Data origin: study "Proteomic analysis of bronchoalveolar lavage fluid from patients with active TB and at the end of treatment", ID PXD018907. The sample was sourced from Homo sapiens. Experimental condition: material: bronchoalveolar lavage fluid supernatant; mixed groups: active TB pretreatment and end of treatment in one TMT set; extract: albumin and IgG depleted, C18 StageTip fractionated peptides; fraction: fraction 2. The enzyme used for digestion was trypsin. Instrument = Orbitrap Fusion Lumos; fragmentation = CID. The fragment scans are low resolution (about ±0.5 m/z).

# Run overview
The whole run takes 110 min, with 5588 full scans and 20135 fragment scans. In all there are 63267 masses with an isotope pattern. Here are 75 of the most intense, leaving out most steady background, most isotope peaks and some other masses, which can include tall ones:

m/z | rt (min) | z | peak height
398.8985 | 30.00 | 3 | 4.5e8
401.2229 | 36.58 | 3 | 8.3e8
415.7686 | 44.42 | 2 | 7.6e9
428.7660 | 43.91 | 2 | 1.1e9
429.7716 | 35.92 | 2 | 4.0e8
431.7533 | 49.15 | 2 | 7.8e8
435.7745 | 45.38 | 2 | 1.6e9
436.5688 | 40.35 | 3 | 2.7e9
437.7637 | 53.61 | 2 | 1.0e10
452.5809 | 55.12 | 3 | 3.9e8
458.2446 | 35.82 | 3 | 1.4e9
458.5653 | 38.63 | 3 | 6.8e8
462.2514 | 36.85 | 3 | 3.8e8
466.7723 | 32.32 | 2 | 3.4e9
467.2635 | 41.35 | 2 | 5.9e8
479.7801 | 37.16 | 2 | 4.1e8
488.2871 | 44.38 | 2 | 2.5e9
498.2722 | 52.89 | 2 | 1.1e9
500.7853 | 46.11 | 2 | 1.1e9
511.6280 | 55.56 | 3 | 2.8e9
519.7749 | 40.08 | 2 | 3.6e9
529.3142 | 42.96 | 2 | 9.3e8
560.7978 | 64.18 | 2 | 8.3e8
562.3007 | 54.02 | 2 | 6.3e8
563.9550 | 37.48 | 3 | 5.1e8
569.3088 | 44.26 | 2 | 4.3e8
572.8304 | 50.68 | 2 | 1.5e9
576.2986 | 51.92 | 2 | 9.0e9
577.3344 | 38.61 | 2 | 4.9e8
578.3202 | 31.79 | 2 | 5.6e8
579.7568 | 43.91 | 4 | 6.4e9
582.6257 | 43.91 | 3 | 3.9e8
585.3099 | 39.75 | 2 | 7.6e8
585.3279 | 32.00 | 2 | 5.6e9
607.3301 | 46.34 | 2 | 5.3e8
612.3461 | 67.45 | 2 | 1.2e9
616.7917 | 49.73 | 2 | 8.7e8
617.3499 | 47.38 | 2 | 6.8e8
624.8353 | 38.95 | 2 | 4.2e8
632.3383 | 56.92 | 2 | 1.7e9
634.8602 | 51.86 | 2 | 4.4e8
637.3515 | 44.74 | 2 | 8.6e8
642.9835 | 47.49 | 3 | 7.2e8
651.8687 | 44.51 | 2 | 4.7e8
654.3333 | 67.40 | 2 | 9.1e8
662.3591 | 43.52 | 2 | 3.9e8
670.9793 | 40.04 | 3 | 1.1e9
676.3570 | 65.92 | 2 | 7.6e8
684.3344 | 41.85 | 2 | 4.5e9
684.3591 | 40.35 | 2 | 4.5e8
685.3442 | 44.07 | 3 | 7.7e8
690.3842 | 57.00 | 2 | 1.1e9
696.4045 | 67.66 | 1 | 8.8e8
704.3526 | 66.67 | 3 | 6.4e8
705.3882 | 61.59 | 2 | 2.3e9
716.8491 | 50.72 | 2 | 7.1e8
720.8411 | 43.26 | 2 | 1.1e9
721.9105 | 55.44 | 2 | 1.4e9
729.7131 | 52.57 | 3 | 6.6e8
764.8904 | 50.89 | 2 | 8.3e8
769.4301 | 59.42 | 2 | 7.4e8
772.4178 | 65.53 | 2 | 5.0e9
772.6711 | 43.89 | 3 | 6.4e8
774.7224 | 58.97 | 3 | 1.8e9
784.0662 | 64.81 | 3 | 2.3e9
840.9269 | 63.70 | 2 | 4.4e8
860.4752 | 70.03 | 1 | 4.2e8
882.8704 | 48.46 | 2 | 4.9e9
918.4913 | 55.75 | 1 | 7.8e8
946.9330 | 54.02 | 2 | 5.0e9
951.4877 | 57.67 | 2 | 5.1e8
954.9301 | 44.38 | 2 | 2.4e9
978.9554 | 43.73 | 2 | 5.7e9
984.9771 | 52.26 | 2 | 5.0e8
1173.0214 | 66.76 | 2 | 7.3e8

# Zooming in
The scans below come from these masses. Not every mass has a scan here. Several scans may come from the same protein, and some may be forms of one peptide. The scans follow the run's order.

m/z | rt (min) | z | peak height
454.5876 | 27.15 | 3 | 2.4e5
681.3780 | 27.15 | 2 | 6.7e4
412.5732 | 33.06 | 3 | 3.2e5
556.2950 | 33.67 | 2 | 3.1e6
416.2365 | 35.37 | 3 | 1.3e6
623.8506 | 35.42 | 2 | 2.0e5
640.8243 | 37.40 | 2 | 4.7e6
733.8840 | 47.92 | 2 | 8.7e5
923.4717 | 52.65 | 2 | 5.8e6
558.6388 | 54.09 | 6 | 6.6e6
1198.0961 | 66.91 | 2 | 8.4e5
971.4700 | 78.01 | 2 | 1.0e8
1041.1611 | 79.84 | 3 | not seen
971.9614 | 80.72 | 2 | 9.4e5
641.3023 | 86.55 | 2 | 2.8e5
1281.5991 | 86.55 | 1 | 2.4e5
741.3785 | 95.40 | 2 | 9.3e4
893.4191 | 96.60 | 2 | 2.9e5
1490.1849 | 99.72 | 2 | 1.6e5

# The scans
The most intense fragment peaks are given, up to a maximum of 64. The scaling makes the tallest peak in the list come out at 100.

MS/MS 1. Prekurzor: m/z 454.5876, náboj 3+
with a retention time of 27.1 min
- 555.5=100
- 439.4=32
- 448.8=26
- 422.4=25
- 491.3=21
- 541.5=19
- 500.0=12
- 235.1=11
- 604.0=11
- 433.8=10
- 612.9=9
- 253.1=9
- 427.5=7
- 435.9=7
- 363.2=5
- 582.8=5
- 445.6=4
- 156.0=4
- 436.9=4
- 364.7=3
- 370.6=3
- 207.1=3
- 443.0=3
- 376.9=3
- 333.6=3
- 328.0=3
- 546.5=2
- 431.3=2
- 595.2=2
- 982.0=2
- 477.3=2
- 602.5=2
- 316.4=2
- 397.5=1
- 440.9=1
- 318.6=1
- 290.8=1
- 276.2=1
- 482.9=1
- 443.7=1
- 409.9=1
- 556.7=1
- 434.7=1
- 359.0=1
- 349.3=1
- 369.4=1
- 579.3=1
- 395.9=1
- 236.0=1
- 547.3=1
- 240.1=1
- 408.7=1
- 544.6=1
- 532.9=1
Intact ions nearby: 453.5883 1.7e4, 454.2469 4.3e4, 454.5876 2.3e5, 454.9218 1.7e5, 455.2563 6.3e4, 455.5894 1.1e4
What each peak is: y1 +H (156.0) | y2 +P (253.1) | b5^2 (427.5) | b6^2 +Q (491.3) | b7^2 +Q (555.5) | b8^2 +P (604.0) | y2-18 (235.1) | y7-18^2 (431.3) | b7-18^2 (546.5) | parent-18^3 (448.8)
Call: [TMT6plex]-RPLEQQQPH 99%
Protein: LIM and SH3 domain protein 1 (LASP1, Q14847)

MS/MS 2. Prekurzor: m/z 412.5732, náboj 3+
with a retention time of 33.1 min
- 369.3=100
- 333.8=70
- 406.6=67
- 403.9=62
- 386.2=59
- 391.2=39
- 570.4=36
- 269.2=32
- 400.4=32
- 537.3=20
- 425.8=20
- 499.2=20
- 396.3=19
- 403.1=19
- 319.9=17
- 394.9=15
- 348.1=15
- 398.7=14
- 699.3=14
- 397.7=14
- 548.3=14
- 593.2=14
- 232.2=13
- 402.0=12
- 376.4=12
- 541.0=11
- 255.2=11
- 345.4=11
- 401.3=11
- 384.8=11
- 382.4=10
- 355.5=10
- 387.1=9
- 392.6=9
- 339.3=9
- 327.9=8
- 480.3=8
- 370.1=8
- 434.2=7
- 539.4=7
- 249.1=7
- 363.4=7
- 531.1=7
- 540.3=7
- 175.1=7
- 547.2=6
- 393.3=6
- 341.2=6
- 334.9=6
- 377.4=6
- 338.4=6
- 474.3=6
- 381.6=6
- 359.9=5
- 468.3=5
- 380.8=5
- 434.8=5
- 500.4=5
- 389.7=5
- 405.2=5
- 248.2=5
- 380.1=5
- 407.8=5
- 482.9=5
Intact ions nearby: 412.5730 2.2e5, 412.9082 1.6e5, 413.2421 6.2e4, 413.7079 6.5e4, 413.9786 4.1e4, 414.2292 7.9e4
What each peak is: y1 +R (175.1) | y3 +PN (386.2) | y4 +L (499.2) | y5 +A (570.4) | y6 +E (699.3) | b3 +[TMT6plex]-VAH (537.3) | b3^2 (269.2) | b4^2 +E (333.8) | b5^2 +A (369.3) | b6^2 +L (425.8) | b7^2 +P (474.3) | parent-18^3 (406.6) | y3+i (387.1) | y4+i (500.4)
Call: [TMT6plex]-VAHEALPNR 99%
Protein: Immunoglobulin heavy constant mu (IGHM, P01871) (or a close relative)

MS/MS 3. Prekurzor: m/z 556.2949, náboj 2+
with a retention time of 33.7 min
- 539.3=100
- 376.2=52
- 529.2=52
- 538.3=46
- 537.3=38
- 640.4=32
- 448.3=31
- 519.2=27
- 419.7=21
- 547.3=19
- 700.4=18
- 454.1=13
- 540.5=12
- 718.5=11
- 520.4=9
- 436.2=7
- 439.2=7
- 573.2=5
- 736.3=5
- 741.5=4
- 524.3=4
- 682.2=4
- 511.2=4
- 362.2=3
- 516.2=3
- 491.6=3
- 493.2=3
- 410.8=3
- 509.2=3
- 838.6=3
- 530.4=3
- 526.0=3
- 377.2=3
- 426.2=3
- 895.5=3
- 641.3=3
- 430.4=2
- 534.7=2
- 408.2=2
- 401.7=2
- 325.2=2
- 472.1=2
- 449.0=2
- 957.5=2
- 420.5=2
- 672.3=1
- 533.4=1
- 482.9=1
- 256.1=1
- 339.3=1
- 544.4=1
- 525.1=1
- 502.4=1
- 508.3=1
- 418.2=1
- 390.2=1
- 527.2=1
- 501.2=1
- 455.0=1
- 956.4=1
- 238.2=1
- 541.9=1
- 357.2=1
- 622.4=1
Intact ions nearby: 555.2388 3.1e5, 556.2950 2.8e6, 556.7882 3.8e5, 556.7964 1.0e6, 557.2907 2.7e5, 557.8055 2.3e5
What each peak is: y1 +K[TMT6plex] (376.2) | y2 +Y (539.3) | y3 +T (640.4) | y4 +T (741.5) | y5^2 +P (419.7) | y6 +G (895.5) | y6^2 (448.3) | y7^2 +S (491.6) | b6 (573.2) | b7 +Y (736.3) | b5-18 (454.1) | parent-18^2 (547.3) | y1+i (377.2) | b5-18+i (455.0) | y3+i (641.3)
Call: ESGPTTYK[TMT6plex] 99%
Protein: Immunoglobulin heavy constant mu (IGHM, P01871) (or a close relative)

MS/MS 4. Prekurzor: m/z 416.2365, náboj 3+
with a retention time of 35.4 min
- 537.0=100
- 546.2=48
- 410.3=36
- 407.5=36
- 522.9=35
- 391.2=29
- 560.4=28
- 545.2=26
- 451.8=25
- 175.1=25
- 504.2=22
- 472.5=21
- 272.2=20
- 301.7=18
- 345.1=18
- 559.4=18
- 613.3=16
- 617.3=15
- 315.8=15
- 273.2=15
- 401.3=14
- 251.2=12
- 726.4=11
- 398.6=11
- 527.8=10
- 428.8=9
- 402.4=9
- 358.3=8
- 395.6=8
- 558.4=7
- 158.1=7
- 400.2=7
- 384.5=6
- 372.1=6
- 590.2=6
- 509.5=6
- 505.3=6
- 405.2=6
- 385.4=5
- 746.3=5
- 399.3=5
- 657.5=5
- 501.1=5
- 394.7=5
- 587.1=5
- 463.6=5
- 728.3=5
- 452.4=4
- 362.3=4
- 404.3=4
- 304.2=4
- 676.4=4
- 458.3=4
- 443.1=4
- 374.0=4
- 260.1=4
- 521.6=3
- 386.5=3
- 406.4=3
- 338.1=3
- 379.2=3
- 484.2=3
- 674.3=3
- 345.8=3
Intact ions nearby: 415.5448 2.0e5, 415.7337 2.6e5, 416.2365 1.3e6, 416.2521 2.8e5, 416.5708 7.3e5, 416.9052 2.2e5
What each peak is: y1 +R (175.1) | y2 +E (304.2) | y3 +S (391.2) | y4 +I (504.2) | y5 +L (617.3) | y6 +E (746.3) | y7^2 +R (451.8) | y7^3 (301.7) | b1 +[TMT6plex]-D (345.1) | b2^2 +R (251.2) | b3^2 +E (315.8) | b5^2 +LI (428.8) | b6^2 +S (472.5) | b7^2 +E (537.0) | y1-17 (158.1) | b2-17 (484.2) | b3-17 (613.3) | b4-17 (726.4) | b7-18^2 (527.8) | parent-18^3 (410.3) | y4+i (505.3)
Call: [TMT6plex]-DRELISER 99%
Protein: Hemopexin (HPX, P02790)

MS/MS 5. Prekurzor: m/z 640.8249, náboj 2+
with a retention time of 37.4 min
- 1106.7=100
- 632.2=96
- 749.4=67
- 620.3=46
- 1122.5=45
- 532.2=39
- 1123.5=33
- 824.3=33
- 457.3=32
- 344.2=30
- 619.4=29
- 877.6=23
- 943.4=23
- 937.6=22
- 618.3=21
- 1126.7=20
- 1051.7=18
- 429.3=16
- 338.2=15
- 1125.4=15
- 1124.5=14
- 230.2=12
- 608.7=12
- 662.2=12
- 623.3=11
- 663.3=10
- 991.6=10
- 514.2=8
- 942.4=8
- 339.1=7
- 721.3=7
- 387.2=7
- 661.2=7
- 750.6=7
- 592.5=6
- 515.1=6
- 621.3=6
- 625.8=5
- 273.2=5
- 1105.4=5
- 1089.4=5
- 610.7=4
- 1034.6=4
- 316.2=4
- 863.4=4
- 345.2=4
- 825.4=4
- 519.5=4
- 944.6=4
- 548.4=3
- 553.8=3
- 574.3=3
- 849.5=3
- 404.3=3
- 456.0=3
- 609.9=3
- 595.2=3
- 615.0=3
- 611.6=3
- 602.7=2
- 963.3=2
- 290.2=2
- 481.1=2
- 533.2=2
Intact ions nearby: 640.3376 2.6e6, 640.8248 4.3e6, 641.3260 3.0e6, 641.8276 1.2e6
What each peak is: y2 +DR (290.2) | y4 +QN (532.2) | y6 +YE (824.3) | y7 +I (937.6) | b1 +[TMT6plex]-N (344.2) | b2 +I (457.3) | b3 +Y (620.3) | b4 +E (749.4) | b5 +Q (877.6) | b6 +N (991.6) | b7 +D (1106.7) | y2-17 (273.2) | y3-17 (387.2) | y4-18 (514.2) | b7-17 (1089.4) | a1 (316.2) | a2 (429.3) | a5 (849.5) | parent-18^2 (632.2) | y4+i (533.2) | b3+i (621.3) | b4+i (750.6) | y6+i (825.4)
Call: [TMT6plex]-NIYEQNDR 99%
Protein: Moesin (MSN, P26038)

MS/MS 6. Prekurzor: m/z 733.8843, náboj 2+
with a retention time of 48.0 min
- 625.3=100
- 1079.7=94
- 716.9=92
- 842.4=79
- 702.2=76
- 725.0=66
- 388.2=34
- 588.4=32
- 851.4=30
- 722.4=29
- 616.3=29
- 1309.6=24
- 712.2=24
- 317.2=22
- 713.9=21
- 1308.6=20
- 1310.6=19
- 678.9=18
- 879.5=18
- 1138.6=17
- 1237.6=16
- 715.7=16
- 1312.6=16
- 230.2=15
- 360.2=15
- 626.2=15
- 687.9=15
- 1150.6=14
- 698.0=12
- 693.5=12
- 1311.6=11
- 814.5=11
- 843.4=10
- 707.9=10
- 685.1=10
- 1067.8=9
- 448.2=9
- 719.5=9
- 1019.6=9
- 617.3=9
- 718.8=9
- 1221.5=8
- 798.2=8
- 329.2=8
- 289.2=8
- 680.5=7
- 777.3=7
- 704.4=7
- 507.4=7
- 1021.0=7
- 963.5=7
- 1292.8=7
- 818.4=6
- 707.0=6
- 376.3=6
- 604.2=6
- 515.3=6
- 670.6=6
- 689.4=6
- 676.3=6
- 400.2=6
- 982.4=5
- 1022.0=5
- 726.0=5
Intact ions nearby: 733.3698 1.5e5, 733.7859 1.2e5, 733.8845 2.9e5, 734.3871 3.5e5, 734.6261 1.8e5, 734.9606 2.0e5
What each peak is: y3 +PGR (329.2) | y4 +A (400.2) | y6 +PQ (625.3) | y8 +PE (851.4) | y9 +M (982.4) | y10 +P (1079.7) | y11 +A (1150.6) | b1 +[TMT6plex]-S (317.2) | b2 +A (388.2) | b4 +PM (616.3) | b6 +PE (842.4) | b9 +PQA (1138.6) | b11 +PG (1292.8) | a1 (289.2) | a2 (360.2) | a4 (588.4) | a6 (814.5) | parent-18^2 (725.0) | b4+i (617.3) | y6+i (626.2) | b6+i (843.4)
Call: [TMT6plex]-SAPMPEPQAPGR 99%
Protein: Immunoglobulin heavy constant mu (IGHM, P01871) (or a close relative)

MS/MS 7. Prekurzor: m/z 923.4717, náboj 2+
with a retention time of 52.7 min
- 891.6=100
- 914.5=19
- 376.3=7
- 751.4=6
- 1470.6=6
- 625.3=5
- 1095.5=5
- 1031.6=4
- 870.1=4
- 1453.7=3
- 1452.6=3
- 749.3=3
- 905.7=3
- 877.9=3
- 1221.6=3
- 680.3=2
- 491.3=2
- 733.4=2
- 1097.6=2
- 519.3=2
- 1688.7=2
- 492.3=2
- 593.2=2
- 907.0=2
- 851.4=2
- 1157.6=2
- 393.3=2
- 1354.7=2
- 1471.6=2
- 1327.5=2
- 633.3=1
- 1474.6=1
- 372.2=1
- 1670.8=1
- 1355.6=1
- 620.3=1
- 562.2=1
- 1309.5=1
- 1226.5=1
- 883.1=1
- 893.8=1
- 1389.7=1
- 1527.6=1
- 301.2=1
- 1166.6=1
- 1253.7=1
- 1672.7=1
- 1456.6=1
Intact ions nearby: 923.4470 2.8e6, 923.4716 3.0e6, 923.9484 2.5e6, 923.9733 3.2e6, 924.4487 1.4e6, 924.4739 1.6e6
What each peak is: y6 (625.3) | y10 (1095.5) | y14 (1453.7) | b4 (680.3) | b5 +A (751.4) | b9 (1221.6) | b5-18 (733.4) | parent-18^2 (914.5)
Call: [TMT6plex]-YVTSAPM[Oxidation]PEPQAPGR 99%
Protein: Immunoglobulin heavy constant mu (IGHM, P01871) (or a close relative)

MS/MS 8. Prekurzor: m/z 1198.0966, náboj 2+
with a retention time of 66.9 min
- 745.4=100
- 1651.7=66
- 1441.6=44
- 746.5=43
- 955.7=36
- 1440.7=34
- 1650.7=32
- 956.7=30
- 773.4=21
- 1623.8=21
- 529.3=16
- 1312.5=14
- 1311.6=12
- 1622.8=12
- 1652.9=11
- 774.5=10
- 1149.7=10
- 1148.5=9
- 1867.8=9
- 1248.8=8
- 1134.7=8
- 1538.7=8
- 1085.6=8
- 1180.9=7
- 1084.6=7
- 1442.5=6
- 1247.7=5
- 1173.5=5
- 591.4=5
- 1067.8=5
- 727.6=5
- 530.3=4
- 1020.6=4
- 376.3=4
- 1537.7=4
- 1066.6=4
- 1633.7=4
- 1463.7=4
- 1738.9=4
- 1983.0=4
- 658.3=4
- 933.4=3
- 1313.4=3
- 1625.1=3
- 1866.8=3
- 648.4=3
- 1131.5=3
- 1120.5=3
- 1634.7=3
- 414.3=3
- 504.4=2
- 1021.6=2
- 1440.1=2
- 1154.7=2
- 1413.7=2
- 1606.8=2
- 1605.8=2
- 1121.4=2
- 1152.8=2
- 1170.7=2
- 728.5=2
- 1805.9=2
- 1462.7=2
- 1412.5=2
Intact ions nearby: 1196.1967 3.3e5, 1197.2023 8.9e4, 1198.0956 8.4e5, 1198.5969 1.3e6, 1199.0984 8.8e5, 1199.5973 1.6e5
What each peak is: y1 +K[TMT6plex] (376.3) | y2 +Q (504.4) | y3 +S (591.4) | y4 +G (648.4) | y5 +P (745.4) | y7 +PI (955.7) | y8 +E (1084.6) | y9 +Y (1247.7) | y11 +SQ (1462.7) | y12 +C[Carbamidomethyl] (1622.8) | y14 +ED (1866.8) | b2 +[TMT6plex]-AI (414.3) | b3 +D (529.3) | b4 +E (658.3) | b5 +D (773.4) | b6 +C[Carbamidomethyl] (933.4) | b7 +S (1020.6) | b8 +Q (1148.5) | b9 +Y (1311.6) | b10 +E (1440.7) | b11 +P (1537.7) | b12 +I (1650.7) | y5-18 (727.6) | y8-18 (1066.6) | y12-17 (1605.8) | b8-17 (1131.5) | b12-17 (1633.7) | a8 (1120.5) | a10 (1412.5) | b3+i (530.3) | y5+i (746.5) | b5+i (774.5) | b7+i (1021.6) | y12-17+i (1606.8) | b12-17+i (1634.7)
Call: [TMT6plex]-AIDEDC[Carbamidomethyl]SQYEPIPGSQK[TMT6plex] 99%
Protein: Complement component C8 alpha chain (C8A, P07357)

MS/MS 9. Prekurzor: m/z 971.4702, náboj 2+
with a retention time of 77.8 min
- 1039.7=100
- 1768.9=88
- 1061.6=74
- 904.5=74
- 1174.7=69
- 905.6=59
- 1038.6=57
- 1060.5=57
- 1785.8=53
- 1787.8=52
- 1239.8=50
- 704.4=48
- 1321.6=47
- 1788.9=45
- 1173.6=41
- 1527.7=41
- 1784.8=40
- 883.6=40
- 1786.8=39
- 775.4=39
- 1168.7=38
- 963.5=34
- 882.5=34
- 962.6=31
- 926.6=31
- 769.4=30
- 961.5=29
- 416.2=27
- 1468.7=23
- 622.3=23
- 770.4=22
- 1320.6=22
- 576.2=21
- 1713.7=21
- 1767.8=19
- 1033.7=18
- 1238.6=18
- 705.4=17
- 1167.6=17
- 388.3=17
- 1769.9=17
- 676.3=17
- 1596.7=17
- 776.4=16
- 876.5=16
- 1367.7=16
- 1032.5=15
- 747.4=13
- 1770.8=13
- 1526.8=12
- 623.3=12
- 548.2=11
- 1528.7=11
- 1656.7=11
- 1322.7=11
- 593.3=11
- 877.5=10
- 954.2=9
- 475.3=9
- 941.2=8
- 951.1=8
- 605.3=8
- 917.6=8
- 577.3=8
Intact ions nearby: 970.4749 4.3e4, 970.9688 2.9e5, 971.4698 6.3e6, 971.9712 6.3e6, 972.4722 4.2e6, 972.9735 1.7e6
What each peak is: y4 (475.3) | y5 +F (622.3) | y6 +F (769.4) | y7 +L (882.5) | y9 +GV (1038.6) | y10 +E (1167.6) | y11 +A (1238.6) | y13 +C[Carbamidomethyl]Q (1526.8) | b2 +[TMT6plex]-GE (416.2) | b3 +C[Carbamidomethyl] (576.2) | b4 +Q (704.4) | b5 +A (775.4) | b6 +E (904.5) | b7 +G (961.5) | b8 +V (1060.5) | b9 +L (1173.6) | b10 +F (1320.6) | b14 (1767.8) | y5-17 (605.3) | a2 (388.3) | a3 (548.2) | a4 (676.3) | a5 (747.4) | a6 (876.5) | a8 (1032.5) | parent-18^2 (962.6) | b3+i (577.3) | y5+i (623.3) | b4+i (705.4) | b5+i (776.4)
Call: [TMT6plex]-GEC[Carbamidomethyl]QAEGVLFFQGDR 99%
Protein: Hemopexin (HPX, P02790)

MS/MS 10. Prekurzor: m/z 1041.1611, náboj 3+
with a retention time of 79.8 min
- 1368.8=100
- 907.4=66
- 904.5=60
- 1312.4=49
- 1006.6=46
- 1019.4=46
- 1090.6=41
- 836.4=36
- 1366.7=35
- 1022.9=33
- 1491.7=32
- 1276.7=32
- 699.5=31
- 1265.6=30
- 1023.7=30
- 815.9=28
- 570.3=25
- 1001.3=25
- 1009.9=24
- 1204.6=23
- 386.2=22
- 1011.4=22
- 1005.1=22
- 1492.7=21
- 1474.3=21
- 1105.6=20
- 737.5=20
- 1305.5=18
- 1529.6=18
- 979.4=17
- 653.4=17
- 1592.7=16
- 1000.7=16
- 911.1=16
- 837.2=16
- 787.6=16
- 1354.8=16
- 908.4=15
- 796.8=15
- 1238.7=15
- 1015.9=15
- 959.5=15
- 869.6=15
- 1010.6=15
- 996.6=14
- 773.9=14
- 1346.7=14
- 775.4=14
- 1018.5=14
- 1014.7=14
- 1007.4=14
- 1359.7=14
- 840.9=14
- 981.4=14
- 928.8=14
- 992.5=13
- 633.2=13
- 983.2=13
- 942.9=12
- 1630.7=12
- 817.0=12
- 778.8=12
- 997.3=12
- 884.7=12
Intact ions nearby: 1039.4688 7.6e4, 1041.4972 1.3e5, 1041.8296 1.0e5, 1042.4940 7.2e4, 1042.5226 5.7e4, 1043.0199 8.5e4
Against scan 2, the neutral mass is about 1885.76 Da heavier. Shared peaks include that scan's y3, y5 and y6. Moved by the same mass, divided by the ion's charge: scan 2's b4^2 to 1276.7 (b20^2 here), b5^2 to 1312.4 (b21^2 here), b6^2 to 1368.8 (b22^2 here).
What each peak is: y3 +PNR (386.2) | y5 +AL (570.3) | y6 +E (699.5) | y7 +H (836.4) | y8 +A (907.4) | y9 +V (1006.6) | y10 +V (1105.6) | y11 +C[Carbamidomethyl] (1265.6) | y12 +T (1366.7) | y13 +Y (1529.6) | y14 +T (1630.7) | y14^2 (815.9) | y17^2 +TGE (959.5) | y21^2 (1238.7) | y23^2 +SE (1346.7) | b5 (775.4) | b6 +E (904.5) | b7 +W (1090.6) | b8 +N (1204.6) | b9 +T (1305.5) | b11 +GE (1491.7) | b12 +T (1592.7) | b12^2 (796.8) | b14^2 +YT (928.8) | b20^2 (1276.7) | b21^2 +A (1312.4) | b22^2 +L (1368.8) | b24^2 +PN (1474.3) | b22-18^2 (1359.7) | y7+i (837.2) | y8+i (908.4) | y9+i (1007.4) | b11+i (1492.7)
Call: [TMT6plex]-TVSEEEWNTGETYTC[Carbamidomethyl]VVAHEALPNR 99%
Protein: Immunoglobulin heavy constant mu (IGHM, P01871)

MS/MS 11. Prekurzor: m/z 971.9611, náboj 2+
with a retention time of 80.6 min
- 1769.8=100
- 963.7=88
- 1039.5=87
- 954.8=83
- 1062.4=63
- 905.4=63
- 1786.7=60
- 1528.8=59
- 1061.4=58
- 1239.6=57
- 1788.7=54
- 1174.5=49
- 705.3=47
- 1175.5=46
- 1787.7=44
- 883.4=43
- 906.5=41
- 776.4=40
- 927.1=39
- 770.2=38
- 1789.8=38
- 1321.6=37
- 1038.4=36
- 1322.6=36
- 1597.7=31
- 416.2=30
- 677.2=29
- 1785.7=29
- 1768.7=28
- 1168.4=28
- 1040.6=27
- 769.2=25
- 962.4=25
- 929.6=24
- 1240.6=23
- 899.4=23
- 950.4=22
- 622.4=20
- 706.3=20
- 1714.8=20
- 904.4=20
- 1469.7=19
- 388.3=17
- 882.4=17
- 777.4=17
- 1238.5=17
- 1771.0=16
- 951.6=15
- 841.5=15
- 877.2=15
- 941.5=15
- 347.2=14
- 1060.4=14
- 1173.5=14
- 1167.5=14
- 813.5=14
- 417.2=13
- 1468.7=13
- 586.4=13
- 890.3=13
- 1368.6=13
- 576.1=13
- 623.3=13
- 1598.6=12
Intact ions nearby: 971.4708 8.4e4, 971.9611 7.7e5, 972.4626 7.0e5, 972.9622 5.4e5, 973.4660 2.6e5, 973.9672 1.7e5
Relative to scan 9, this peptide measures about 0.98 Da heavier. Recurring here: scan 9's b2, b3, y5, y6, y7, y9, y10 and y11.
What each peak is: y3 +GDR (347.2) | y5 +FQ (622.4) | y6 +F (769.2) | y7 +L (882.4) | y9 +GV (1038.4) | y10 +E (1167.5) | y11 +A (1238.5) | b2 +[TMT6plex]-GE (416.2) | b3 +C[Carbamidomethyl] (576.1) | b4 +Q[Deamidated] (705.3) | b5 +A (776.4) | b6 +E (905.4) | b7 +G (962.4) | b8 +V (1061.4) | b9 +L (1174.5) | b10 +F (1321.6) | b11 +F (1468.7) | b14 +QGD (1768.7) | a2 (388.3) | a4 (677.2) | b4+i (706.3) | b5+i (777.4) | b6+i (906.5) | b10+i (1322.6)
Call: [TMT6plex]-GEC[Carbamidomethyl]Q[Deamidated]AEGVLFFQGDR 98%
Protein: Hemopexin (HPX, P02790)

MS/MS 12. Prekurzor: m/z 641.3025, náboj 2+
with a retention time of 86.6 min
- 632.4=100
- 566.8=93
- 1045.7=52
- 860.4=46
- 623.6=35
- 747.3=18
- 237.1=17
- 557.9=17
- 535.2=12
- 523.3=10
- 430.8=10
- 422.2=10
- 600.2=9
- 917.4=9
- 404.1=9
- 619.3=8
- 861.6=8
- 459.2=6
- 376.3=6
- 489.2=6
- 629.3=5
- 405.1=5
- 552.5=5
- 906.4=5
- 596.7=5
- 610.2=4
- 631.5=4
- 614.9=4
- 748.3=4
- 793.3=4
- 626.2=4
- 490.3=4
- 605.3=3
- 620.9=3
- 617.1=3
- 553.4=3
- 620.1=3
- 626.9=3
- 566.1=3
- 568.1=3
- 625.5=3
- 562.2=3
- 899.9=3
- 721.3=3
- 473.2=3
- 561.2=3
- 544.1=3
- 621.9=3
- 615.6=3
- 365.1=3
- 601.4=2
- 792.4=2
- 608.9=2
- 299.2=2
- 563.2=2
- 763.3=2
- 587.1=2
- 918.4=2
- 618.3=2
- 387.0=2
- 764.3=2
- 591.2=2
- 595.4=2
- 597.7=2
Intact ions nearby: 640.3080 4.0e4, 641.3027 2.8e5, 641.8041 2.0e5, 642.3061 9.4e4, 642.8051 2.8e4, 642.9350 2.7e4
What each peak is: y2 +SM (237.1) | y3 +Q (365.1) | y4 +G (422.2) | y5 +L (535.2) | y6 +W (721.3) | b3 +[TMT6plex]-ESD (561.2) | b4 +W (747.3) | b5 +L (860.4) | b6 +G (917.4) | y4-18 (404.1) | y8-17 (906.4) | parent-18^2 (632.4) | b4+i (748.3) | b5+i (861.6) | b6+i (918.4)
Call: [TMT6plex]-ESDWLGQSM 99%
Protein: Immunoglobulin heavy constant mu (IGHM, P01871)

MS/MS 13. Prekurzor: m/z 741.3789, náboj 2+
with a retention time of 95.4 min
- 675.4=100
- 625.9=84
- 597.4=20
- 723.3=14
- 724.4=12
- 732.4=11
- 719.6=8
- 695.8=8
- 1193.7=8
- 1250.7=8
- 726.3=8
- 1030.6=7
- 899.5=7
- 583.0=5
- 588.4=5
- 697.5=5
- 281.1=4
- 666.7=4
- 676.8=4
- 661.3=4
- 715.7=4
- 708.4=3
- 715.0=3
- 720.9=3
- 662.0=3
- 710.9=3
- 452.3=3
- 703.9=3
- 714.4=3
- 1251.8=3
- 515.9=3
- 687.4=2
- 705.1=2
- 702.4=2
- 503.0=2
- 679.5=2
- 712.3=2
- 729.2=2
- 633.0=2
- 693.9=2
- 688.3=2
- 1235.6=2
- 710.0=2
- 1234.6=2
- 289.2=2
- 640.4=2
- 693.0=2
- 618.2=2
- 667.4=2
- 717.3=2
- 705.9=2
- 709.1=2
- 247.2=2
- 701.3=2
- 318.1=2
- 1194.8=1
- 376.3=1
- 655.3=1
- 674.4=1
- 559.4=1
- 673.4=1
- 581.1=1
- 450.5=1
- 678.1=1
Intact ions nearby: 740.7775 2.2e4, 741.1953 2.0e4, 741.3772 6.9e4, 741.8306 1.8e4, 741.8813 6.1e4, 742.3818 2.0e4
What each peak is: y3 +GVN (289.2) | y4 +Y (452.3) | y6 +EM (712.3) | b6 (899.5) | b7 +M (1030.6) | b8 +Y (1193.7) | b9 +G (1250.7) | parent-18^2 (732.4) | b8+i (1194.8) | b9+i (1251.8)
Call: [TMT6plex]-IAQDLEMYGVN 90%
Protein: Moesin (MSN, P26038) (or a close relative)

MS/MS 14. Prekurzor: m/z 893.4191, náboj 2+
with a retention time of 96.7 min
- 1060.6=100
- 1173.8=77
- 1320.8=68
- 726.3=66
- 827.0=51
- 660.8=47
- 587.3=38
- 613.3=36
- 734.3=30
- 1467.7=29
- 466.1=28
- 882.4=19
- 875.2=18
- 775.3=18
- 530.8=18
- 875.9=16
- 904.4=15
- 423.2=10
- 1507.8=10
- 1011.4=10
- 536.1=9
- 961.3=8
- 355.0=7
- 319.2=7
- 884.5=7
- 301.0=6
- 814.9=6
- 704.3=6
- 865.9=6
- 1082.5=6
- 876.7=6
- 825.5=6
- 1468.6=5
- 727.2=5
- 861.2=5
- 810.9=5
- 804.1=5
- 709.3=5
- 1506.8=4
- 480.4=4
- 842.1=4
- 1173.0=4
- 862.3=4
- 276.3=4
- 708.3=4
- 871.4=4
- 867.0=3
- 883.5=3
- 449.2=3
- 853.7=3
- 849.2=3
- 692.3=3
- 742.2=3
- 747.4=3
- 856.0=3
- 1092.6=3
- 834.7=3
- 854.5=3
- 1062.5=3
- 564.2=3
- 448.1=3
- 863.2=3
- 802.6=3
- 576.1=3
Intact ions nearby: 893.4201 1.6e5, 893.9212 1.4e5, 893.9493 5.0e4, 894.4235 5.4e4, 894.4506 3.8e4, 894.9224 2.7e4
Against scan 9, the neutral mass is about 156.10 Da lighter. The peaks in common include scan 9's b3, b4, b5, b6, b7, b8 and b10. Shifted by that mass: scan 9's y4 to 319.2 (y3 here), y5 to 466.1 (y4 here), y6 to 613.3 (y5 here), y7 to 726.3 (y6 here), y9 to 882.4 (y8 here).
What each peak is: y3 +QGD (319.2) | y4 +F (466.1) | y5 +F (613.3) | y6 +L (726.3) | y7 +V (825.5) | y8 +G (882.4) | y9 +E (1011.4) | y10 +A (1082.5) | b3 +[TMT6plex]-GEC[Carbamidomethyl] (576.1) | b4 +Q (704.3) | b5 +A (775.3) | b6 +E (904.4) | b7 +G (961.3) | b8 +V (1060.6) | b10 +LF (1320.8) | b11 +F (1467.7) | y3-18 (301.0) | y4-17 (449.2) | y6-18 (708.3) | y6-17 (709.3) | a5 (747.4) | parent-18^2 (884.5) | y6+i (727.2) | y8+i (883.5) | b11+i (1468.6)
Call: [TMT6plex]-GEC[Carbamidomethyl]QAEGVLFFQGD 99%
Protein: Hemopexin (HPX, P02790)

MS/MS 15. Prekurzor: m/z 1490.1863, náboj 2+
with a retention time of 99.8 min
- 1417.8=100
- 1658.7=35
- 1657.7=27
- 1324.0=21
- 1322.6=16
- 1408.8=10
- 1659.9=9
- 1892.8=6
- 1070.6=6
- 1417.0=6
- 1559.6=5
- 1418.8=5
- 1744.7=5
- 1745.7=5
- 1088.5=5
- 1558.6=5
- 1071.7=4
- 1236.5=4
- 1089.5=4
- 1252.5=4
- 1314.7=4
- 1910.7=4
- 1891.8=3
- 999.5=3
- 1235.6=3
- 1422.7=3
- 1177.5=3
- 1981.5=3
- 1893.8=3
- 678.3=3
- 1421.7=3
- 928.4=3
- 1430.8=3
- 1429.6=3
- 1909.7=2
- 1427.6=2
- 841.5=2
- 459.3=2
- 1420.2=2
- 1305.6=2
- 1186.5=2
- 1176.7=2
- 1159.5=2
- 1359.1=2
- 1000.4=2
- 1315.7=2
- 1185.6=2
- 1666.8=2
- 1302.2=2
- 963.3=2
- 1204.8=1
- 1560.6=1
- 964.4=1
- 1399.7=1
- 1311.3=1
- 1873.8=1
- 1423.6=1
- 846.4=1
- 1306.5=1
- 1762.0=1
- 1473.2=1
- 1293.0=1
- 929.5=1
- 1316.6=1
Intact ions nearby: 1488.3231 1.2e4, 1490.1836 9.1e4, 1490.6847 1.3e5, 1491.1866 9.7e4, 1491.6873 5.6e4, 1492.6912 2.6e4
What each peak is: y4 (459.3) | y10 (1088.5) | y11 +F (1235.6) | y12 +S (1322.6) | y13 +V (1421.7) | y17 (1909.7) | b4 (678.3) | b5 +Y (841.5) | b6 +S (928.4) | b7 +A (999.5) | b9 +AD (1185.6) | b10 +E (1314.7) | b11 +D (1429.6) | b12 +E (1558.6) | b13 +V (1657.7) | b14 +S (1744.7) | y12-17 (1305.6) | y17-17 (1892.8) | b15-18 (1873.8) | b6+i (929.5) | b7+i (1000.4) | y10+i (1089.5) | y12-17+i (1306.5) | b10+i (1315.7) | b11+i (1430.8) | b12+i (1559.6) | b13+i (1658.7) | b14+i (1745.7) | y17-17+i (1893.8)
Call: [TMT6plex]-AVYDYSAADEDEVSFQDGDTIVNVQ 99%
Protein: LIM and SH3 domain protein 1 (LASP1, Q14847)

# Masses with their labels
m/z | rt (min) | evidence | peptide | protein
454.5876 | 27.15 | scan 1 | [TMT6plex]-RPLEQQQPH | LASP1
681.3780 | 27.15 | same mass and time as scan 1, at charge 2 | [TMT6plex]-RPLEQQQPH | LASP1
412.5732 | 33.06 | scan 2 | [TMT6plex]-VAHEALPNR | IGHM (or a close relative)
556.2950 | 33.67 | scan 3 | ESGPTTYK[TMT6plex] | IGHM (or a close relative)
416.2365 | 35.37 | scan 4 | [TMT6plex]-DRELISER | HPX
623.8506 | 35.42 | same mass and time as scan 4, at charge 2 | [TMT6plex]-DRELISER | HPX
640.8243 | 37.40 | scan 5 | [TMT6plex]-NIYEQNDR | MSN
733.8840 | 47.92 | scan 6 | [TMT6plex]-SAPMPEPQAPGR | IGHM (or a close relative)
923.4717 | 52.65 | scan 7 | [TMT6plex]-YVTSAPM[Oxidation]PEPQAPGR | IGHM (or a close relative)
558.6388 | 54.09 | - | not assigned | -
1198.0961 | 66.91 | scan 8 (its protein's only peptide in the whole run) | [TMT6plex]-AIDEDC[Carbamidomethyl]SQYEPIPGSQK[TMT6plex] | C8A (rests on one peptide)
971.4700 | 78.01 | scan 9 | [TMT6plex]-GEC[Carbamidomethyl]QAEGVLFFQGDR | HPX
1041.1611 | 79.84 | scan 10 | [TMT6plex]-TVSEEEWNTGETYTC[Carbamidomethyl]VVAHEALPNR | IGHM
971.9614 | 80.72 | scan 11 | [TMT6plex]-GEC[Carbamidomethyl]Q[Deamidated]AEGVLFFQGDR | HPX
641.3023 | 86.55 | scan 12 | [TMT6plex]-ESDWLGQSM | IGHM
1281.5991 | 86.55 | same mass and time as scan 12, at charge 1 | [TMT6plex]-ESDWLGQSM | IGHM
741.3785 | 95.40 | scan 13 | [TMT6plex]-IAQDLEMYGVN | MSN (or a close relative)
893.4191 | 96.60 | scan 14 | [TMT6plex]-GEC[Carbamidomethyl]QAEGVLFFQGD | HPX
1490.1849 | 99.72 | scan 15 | [TMT6plex]-AVYDYSAADEDEVSFQDGDTIVNVQ | LASP1

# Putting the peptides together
- Scans 1 and 15: 2 peptides of LIM and SH3 domain protein 1 (LASP1, Q14847). These scans cover residues 154-162 and 209-233 of its 261 residues.
- Scans 2, 3, 6, 7, 10 and 12: 6 peptides of Immunoglobulin heavy constant mu (IGHM, P01871). These scans cover residues 170-177, 186-194, 377-391 and 399-423 of its 474 residues. 4 of the peptides could also come from a close relative.
- Scans 4, 9, 11 and 14: 3 peptides of Hemopexin (HPX, P02790). These scans cover residues 82-89 and 152-166 of its 462 residues.
- Scans 5 and 13: 2 peptides of Moesin (MSN, P26038). These scans cover residues 194-204 and 226-233 of its 577 residues. 1 of the peptides could also come from a close relative.